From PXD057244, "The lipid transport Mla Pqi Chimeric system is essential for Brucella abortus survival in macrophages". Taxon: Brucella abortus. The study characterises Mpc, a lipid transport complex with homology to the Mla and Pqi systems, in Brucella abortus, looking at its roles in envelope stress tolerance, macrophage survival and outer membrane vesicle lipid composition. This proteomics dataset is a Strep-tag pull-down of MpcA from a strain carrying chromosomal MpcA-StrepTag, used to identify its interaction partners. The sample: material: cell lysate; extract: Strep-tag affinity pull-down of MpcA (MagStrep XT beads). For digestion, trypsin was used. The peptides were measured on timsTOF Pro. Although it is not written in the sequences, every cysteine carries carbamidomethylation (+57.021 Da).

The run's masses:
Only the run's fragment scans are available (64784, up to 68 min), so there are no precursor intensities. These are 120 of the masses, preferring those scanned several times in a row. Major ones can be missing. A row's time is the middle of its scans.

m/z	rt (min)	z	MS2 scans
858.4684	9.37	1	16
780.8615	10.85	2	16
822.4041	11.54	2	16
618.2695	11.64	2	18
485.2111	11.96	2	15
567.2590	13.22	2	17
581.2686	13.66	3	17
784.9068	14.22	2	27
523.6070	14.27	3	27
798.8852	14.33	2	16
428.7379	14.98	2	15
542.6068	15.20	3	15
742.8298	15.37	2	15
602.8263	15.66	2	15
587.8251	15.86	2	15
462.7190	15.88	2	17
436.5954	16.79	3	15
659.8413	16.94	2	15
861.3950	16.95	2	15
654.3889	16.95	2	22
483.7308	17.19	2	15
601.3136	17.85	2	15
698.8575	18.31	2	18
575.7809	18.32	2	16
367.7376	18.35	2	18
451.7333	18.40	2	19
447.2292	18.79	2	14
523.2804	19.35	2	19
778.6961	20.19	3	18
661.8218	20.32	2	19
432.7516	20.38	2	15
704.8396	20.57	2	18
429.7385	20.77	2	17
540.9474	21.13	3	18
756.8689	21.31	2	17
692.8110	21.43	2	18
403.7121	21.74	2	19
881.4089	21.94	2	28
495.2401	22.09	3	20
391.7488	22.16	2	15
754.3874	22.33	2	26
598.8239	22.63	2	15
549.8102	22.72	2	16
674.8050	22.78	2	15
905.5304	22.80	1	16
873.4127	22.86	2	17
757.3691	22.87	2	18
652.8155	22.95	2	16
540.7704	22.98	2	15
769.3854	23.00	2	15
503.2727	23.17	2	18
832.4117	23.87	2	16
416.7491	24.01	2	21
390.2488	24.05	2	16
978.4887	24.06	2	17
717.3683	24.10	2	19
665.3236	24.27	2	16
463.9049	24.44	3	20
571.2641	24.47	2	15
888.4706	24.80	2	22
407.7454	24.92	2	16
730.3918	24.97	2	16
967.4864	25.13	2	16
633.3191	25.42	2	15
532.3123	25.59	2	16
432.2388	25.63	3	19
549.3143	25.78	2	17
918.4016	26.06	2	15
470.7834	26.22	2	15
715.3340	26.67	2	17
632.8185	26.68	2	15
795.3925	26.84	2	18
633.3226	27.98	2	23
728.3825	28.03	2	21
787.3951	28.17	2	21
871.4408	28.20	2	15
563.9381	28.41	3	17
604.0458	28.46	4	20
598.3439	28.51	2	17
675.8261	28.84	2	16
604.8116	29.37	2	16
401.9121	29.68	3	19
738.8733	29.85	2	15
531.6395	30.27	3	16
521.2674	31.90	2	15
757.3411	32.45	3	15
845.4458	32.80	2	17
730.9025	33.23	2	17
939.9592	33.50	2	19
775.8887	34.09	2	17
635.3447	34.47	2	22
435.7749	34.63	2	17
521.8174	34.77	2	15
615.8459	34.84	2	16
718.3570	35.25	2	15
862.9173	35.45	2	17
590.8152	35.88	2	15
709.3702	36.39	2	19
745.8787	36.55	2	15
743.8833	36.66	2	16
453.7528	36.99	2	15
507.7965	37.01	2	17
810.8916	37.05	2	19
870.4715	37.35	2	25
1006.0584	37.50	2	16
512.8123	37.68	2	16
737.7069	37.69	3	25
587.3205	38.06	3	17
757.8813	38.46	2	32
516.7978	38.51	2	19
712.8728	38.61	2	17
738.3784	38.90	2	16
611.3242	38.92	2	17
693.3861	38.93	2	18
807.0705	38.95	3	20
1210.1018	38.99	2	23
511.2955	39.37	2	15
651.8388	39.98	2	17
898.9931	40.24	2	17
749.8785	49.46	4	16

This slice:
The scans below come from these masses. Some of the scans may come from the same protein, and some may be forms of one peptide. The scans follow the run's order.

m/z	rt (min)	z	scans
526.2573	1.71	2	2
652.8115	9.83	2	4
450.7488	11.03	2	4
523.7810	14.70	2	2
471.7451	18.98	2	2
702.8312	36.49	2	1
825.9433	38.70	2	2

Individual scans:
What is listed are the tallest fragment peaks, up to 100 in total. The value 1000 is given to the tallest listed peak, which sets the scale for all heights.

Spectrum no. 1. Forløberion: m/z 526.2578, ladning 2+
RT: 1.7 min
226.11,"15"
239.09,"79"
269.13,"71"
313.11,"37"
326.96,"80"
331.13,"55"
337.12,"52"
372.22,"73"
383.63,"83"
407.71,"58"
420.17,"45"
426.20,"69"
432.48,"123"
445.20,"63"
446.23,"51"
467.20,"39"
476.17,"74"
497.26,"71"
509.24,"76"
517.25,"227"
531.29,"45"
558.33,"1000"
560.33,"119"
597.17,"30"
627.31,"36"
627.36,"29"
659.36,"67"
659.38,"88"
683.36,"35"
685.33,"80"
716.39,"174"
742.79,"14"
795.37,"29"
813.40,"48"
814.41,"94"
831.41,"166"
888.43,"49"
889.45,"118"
Fragment annotation: [(558.33, "y5+"), (659.38, "y6+ +T"), (716.39, "y7+ +G"), (831.41, "y8+ +D"), (888.43, "y9+ +G"), (372.22, "y3-H2O+"), (813.40, "y8-H2O+"), (476.17, "b5-H2O+"), (517.25, "parent-H2O++")]
Sequence: YGDGTPAKDK
Conf.: secure, 99%
Alternatives: -
From: PepSY domain-containing protein (BruAb1_1622, Q57BP2)

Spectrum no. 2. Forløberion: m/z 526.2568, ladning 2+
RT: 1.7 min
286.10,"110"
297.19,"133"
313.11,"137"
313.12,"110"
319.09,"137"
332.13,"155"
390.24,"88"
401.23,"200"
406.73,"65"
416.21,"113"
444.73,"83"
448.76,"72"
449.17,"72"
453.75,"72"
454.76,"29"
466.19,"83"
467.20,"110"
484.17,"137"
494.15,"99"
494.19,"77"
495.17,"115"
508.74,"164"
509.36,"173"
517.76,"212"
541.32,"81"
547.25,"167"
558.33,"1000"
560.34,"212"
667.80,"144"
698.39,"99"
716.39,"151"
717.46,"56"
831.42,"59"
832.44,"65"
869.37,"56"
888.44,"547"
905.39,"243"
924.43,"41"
Same precursor as scan 1 and at about the same time. The peaks in common include scan 1's y5+, y7+, y8+ and y9+.
Fragment annotation: [(390.24, "y3+ +KDK"), (558.33, "y5+ +PA"), (716.39, "y7+ +GT"), (831.42, "y8+ +D"), (416.21, "y8++"), (888.44, "y9+ +G"), (444.73, "y9++"), (494.19, "b5+"), (905.39, "b9+"), (698.39, "y7-H2O+"), (466.19, "a5+")]
Sequence: YGDGTPAKDK
Conf.: secure, 99%
Alternatives: -
From: PepSY domain-containing protein (BruAb1_1622, Q57BP2)

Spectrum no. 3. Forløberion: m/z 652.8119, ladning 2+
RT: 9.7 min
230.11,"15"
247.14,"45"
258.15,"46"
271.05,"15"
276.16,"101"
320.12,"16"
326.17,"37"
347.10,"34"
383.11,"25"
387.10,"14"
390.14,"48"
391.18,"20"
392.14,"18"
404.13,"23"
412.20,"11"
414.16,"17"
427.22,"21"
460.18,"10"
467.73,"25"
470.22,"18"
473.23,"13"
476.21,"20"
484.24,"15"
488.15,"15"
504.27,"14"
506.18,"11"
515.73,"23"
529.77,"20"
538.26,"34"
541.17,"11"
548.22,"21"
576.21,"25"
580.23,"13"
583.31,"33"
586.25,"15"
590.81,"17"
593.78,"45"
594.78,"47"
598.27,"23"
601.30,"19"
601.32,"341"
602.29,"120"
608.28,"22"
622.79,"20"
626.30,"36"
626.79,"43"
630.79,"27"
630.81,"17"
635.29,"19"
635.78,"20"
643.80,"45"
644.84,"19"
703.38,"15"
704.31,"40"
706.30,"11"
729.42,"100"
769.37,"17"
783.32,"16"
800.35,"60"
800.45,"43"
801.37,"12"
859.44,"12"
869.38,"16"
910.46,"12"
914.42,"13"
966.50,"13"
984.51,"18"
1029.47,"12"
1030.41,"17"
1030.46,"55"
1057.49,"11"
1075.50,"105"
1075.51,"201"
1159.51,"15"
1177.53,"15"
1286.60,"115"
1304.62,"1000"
Fragment annotation: [(276.16, "y2+ +EK"), (391.18, "y3+ +D"), (504.27, "y4+ +L"), (601.32, "y5+ +P"), (729.42, "y6+ +K"), (800.45, "y7+ +A"), (1075.51, "y9+ +CD"), (538.26, "y9++"), (602.29, "y10++ +Q"), (230.11, "b2+ +TQ"), (390.14, "b3+ +C"), (576.21, "b5+ +DA"), (704.31, "b6+ +K"), (801.37, "b7+ +P"), (1029.47, "b9+ +LD"), (258.15, "y2-H2O+"), (583.31, "y5-H2O+"), (1057.49, "y9-H2O+"), (593.78, "y10-NH3++"), (488.15, "b4-NH3+"), (548.22, "a5+"), (643.80, "parent-H2O++"), (1304.62, "parent+"), (326.17, "internal PLD"), (404.13, "internal QCD")]
Sequence: TQCDAKPLDEK
Conf.: secure, 99%
Alternatives: -
From: PepSY domain-containing protein (BruAb1_1622, Q57BP2)

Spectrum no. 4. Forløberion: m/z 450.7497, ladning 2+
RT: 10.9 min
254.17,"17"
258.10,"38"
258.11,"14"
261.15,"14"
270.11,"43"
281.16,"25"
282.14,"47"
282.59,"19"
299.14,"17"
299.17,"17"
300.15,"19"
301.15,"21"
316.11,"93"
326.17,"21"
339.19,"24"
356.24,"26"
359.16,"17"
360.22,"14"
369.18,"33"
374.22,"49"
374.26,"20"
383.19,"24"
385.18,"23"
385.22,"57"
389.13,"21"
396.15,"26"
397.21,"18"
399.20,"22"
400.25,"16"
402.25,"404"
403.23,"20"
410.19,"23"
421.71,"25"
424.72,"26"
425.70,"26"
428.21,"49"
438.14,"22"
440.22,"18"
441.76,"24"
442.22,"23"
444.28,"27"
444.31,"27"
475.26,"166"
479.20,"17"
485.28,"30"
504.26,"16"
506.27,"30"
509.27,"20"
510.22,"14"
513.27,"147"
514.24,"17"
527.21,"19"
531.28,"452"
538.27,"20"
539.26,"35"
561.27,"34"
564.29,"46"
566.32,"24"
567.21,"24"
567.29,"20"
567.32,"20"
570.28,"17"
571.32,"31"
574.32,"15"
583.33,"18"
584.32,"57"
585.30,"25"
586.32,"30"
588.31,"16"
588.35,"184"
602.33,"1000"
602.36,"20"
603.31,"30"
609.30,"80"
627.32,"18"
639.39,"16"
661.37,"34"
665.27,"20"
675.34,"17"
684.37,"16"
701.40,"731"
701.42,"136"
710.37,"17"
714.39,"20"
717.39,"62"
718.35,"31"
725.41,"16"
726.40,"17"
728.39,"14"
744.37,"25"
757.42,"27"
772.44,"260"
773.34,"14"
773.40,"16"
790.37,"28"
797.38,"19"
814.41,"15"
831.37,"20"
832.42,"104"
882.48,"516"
Fragment annotation: [(402.25, "y4+"), (531.28, "y5+ +E"), (602.33, "y6+ +A"), (701.40, "y7+ +V"), (772.44, "y8+ +A"), (299.17, "b3+ +QAV"), (627.32, "b7+"), (385.22, "y4-NH3+"), (513.27, "y5-H2O+"), (584.32, "y6-H2O+"), (585.30, "y6-NH3+"), (684.37, "y7-NH3+"), (281.16, "b3-H2O+"), (282.14, "b3-NH3+"), (539.26, "b6-NH3+"), (609.30, "b7-H2O+"), (258.11, "internal AEG")]
Sequence: QAVAEGAVR
Conf.: secure, 99%
Alternatives: -
From: Cyclic pyranopterin monophosphate synthase (moaC, Q57CZ7)

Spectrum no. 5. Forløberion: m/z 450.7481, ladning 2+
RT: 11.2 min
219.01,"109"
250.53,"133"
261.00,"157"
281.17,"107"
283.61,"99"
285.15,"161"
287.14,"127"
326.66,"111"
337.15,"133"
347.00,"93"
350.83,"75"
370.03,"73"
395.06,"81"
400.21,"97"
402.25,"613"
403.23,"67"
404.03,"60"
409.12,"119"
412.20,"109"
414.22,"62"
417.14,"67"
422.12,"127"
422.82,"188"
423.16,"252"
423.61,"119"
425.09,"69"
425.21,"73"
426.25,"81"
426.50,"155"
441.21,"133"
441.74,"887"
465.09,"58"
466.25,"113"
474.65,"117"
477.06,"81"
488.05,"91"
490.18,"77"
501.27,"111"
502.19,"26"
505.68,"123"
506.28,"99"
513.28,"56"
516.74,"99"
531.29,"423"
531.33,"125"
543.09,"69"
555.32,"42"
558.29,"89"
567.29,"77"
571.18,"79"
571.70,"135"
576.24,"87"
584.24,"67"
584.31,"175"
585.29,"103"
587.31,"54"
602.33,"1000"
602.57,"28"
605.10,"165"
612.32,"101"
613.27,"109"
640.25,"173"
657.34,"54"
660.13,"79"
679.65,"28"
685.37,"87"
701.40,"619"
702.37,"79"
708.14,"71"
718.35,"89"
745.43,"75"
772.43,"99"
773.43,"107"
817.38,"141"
The same precursor as scan 4 and at about the same time. Shared peaks include scan 4's y4+, y5+, y6+, y7+ and y8+.
Fragment annotation: [(402.25, "y4+"), (531.29, "y5+ +E"), (602.33, "y6+ +A"), (701.40, "y7+ +V"), (772.43, "y8+ +A"), (513.28, "y5-H2O+"), (584.31, "y6-H2O+"), (281.17, "b3-H2O+"), (441.74, "parent-H2O++")]
Sequence: QAVAEGAVR
Conf.: secure, 99%
Alternatives: -
From: Cyclic pyranopterin monophosphate synthase (moaC, Q57CZ7)

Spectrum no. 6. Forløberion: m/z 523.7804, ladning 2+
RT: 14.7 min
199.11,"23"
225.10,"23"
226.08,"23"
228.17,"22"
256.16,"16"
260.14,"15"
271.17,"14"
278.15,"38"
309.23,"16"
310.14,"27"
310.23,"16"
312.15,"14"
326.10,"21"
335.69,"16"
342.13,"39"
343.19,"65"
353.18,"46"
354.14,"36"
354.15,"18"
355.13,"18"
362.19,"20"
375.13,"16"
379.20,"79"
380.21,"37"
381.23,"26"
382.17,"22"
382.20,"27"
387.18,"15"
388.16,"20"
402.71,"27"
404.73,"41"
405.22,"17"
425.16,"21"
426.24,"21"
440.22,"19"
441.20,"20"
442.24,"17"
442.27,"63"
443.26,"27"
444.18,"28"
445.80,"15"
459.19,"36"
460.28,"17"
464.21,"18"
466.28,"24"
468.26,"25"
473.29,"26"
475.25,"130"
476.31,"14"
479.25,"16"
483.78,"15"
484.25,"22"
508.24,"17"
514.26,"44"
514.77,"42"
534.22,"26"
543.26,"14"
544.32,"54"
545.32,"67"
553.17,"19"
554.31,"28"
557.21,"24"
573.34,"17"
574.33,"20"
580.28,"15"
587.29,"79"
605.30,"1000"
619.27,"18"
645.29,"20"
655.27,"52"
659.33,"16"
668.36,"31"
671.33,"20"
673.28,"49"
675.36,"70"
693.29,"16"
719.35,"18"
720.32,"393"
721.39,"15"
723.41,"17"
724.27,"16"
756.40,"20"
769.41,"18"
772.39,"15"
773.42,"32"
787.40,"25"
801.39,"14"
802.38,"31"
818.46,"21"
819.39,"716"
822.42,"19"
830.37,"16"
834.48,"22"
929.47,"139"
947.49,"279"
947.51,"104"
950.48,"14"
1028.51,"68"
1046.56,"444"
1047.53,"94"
Fragment annotation: [(278.15, "y2+ +MK"), (379.20, "y3+ +T"), (508.24, "y4+ +E"), (605.30, "y5+ +P"), (720.32, "y6+ +D"), (819.39, "y7+ +V"), (947.49, "y8+ +K"), (228.17, "b2+ +VK"), (442.27, "b4+ +VD"), (668.36, "b6+ +PE"), (769.41, "b7+ +T"), (260.14, "y2-H2O+"), (587.29, "y5-H2O+"), (801.39, "y7-H2O+"), (929.47, "y8-H2O+"), (309.23, "b3-H2O+"), (514.77, "parent-H2O++"), (312.15, "internal VDP"), (342.13, "internal DPE"), (343.19, "internal KVD"), (459.19, "internal PETM")]
Sequence: VKVDPETMK
Conf.: secure, 99%
Alternatives: -
From: PepSY domain-containing protein (BruAb1_1622, Q57BP2)

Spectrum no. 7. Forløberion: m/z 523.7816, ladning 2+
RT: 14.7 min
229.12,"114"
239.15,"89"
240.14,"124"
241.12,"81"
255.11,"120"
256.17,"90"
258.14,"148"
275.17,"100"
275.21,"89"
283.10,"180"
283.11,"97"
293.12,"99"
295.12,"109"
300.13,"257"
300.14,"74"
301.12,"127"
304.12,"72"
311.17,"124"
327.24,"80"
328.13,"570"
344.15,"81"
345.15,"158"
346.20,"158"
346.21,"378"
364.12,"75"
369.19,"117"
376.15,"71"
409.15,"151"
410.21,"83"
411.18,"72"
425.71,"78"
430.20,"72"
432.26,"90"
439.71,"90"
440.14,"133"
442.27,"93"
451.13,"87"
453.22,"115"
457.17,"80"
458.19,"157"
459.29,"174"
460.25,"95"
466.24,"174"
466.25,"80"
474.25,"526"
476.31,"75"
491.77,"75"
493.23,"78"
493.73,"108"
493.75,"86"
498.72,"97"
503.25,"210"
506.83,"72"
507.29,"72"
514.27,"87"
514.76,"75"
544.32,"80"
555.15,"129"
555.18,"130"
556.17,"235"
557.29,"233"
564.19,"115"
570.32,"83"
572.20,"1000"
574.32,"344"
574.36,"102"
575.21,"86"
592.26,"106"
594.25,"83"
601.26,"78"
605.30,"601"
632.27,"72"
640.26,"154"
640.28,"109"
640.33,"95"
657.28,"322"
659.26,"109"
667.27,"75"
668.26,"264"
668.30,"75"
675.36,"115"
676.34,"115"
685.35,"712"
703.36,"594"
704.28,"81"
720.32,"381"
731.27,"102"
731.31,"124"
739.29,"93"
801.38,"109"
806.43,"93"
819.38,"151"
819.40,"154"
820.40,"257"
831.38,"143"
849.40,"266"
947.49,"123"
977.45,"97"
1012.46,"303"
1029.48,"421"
The same precursor as scan 6 and at about the same time. The peaks in common include scan 6's b4+, y5+, y6+, y7+ and y8+.
Fragment annotation: [(605.30, "y5+"), (720.32, "y6+ +D"), (819.40, "y7+ +V"), (947.49, "y8+ +K"), (474.25, "y8++"), (327.24, "b3+ +VKV"), (442.27, "b4+ +D"), (801.38, "y7-H2O+")]
Sequence: VKVDPETMK
Conf.: probable, 90%
Alternatives: -
From: PepSY domain-containing protein (BruAb1_1622, Q57BP2)

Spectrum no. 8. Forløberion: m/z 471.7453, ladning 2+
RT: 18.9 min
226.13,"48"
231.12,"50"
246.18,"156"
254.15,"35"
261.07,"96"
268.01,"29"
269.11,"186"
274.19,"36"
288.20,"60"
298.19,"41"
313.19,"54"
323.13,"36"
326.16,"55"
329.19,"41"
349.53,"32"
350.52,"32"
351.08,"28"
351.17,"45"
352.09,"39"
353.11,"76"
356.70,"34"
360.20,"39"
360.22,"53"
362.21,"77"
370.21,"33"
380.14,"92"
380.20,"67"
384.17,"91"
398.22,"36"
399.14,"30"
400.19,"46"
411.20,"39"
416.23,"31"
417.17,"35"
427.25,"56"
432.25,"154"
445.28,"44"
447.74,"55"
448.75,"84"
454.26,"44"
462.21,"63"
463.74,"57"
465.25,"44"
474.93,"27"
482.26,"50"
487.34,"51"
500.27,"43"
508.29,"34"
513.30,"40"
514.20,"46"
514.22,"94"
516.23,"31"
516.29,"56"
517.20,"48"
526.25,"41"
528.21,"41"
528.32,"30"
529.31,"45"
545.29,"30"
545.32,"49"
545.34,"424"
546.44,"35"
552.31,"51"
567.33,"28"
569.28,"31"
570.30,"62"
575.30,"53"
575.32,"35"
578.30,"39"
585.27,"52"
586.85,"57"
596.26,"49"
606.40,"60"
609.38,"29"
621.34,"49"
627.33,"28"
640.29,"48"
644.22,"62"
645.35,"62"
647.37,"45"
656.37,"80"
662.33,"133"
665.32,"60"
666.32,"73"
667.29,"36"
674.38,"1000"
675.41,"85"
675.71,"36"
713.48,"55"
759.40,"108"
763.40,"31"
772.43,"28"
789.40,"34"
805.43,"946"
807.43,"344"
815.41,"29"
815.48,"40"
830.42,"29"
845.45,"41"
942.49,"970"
Fragment annotation: [(288.20, "y2+ +IR"), (432.25, "y4+ +GS"), (545.34, "y5+ +I"), (674.38, "y6+ +E"), (805.43, "y7+ +M"), (269.11, "b2+ +HM"), (528.32, "y5-NH3+"), (656.37, "y6-H2O+"), (329.19, "y6-NH3++"), (380.14, "b3-H2O+")]
Sequence: HMEIGSIR
Conf.: secure, 99%
Alternatives: -
From: Cyclic pyranopterin monophosphate synthase (moaC, Q57CZ7)

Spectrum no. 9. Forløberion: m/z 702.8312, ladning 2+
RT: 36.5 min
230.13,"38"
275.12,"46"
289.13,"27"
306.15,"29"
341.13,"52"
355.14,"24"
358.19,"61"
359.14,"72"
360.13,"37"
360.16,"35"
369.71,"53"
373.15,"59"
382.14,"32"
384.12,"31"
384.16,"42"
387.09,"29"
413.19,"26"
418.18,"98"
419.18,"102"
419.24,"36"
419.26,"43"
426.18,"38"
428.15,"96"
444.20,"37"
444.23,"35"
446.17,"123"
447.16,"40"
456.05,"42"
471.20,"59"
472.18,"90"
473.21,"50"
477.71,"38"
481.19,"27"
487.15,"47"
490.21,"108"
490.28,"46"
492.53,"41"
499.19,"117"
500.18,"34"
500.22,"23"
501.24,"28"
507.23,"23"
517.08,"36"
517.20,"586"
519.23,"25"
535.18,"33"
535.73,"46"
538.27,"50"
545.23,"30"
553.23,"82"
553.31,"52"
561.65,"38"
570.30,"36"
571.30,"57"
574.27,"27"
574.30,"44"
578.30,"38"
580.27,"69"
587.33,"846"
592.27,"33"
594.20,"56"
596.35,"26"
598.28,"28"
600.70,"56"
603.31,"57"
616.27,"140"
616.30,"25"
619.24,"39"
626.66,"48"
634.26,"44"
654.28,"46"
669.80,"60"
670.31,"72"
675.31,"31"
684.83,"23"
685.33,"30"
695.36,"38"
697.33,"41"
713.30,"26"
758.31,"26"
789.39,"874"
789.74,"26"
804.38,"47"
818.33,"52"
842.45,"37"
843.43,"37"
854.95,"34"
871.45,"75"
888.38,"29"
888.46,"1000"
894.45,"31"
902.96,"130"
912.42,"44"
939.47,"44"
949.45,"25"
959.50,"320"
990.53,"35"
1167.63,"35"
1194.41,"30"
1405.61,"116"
Fragment annotation: [(419.24, "y3+ +LMR"), (490.28, "y4+ +A"), (587.33, "y5+ +P"), (789.39, "y7+ +SD"), (888.46, "y8+ +V"), (959.50, "y9+ +A"), (446.17, "b4+"), (517.20, "b5+ +A"), (616.27, "b6+ +V"), (818.33, "b8+ +SD"), (289.13, "y2-NH3+"), (570.30, "y5-NH3+"), (685.33, "y6-NH3+"), (428.15, "b4-H2O+"), (499.19, "b5-H2O+"), (418.18, "a4+"), (373.15, "internal DWA")]
Sequence: SGDWAVSDPALMR
Conf.: secure, 99%
Alternatives: -
From: Cyclic pyranopterin monophosphate synthase (moaC, Q57CZ7)

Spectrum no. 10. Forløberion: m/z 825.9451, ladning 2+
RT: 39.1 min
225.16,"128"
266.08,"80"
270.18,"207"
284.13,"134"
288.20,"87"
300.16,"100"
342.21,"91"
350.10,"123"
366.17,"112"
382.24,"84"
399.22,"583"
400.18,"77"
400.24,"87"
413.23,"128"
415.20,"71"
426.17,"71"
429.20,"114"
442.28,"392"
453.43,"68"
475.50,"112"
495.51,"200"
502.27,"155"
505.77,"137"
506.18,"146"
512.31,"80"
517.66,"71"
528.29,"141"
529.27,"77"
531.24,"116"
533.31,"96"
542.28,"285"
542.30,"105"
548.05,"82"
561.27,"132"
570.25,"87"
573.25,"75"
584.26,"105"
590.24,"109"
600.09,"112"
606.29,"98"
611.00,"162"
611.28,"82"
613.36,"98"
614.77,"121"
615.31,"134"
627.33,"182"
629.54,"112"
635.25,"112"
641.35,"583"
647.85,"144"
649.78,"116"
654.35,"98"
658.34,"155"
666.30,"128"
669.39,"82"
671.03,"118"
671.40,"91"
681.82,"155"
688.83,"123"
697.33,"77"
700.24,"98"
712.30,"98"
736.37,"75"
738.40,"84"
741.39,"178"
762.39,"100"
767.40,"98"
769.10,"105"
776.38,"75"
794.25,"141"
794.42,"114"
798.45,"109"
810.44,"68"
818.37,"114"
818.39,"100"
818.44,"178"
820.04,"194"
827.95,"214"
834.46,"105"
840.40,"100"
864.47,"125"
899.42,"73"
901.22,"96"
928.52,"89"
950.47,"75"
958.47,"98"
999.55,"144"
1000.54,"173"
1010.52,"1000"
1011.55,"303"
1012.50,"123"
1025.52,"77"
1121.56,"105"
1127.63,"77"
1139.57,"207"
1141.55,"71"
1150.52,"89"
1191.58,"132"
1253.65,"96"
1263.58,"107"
Fragment annotation: [(288.20, "y2+ +LR"), (442.28, "y4+ +PG"), (798.45, "y7+ +ENL"), (1010.52, "y9+ +PD"), (1139.57, "y10+ +E"), (270.18, "b3+ +VAV"), (399.22, "b4+ +E"), (512.31, "b5+ +I"), (641.35, "b6+ +E"), (738.40, "b7+ +P"), (1121.56, "y10-H2O+"), (767.40, "y14-H2O++"), (1191.58, "b11-H2O+"), (613.36, "a6+"), (300.16, "internal AVE"), (342.21, "internal VEI")]
Sequence: VAVEIEPDENLPGLR
Conf.: probable, 90%
Alternatives: -
From: Cyclic pyranopterin monophosphate synthase (moaC, Q57CZ7)

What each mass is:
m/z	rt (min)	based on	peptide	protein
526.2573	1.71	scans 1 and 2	YGDGTPAKDK	PepSY domain-containing protein (Q57BP2)
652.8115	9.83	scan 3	TQCDAKPLDEK	PepSY domain-containing protein (Q57BP2)
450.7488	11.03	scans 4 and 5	QAVAEGAVR	moaC
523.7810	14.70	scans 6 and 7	VKVDPETMK	PepSY domain-containing protein (Q57BP2)
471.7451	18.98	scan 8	HMEIGSIR	moaC
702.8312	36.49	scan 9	SGDWAVSDPALMR	moaC
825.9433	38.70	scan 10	VAVEIEPDENLPGLR	moaC

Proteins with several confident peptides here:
- Scans 1, 2, 3, 6 and 7: 3 peptides of PepSY domain-containing protein (BruAb1_1622, Q57BP2). These scans cover residues 23-33, 73-81 and 90-99 of its 105 residues.
- Scans 4, 5, 8, 9 and 10: 4 peptides of Cyclic pyranopterin monophosphate synthase (moaC, Q57CZ7). These scans cover residues 28-36, 85-99, 137-144 and 153-165 of its 165 residues.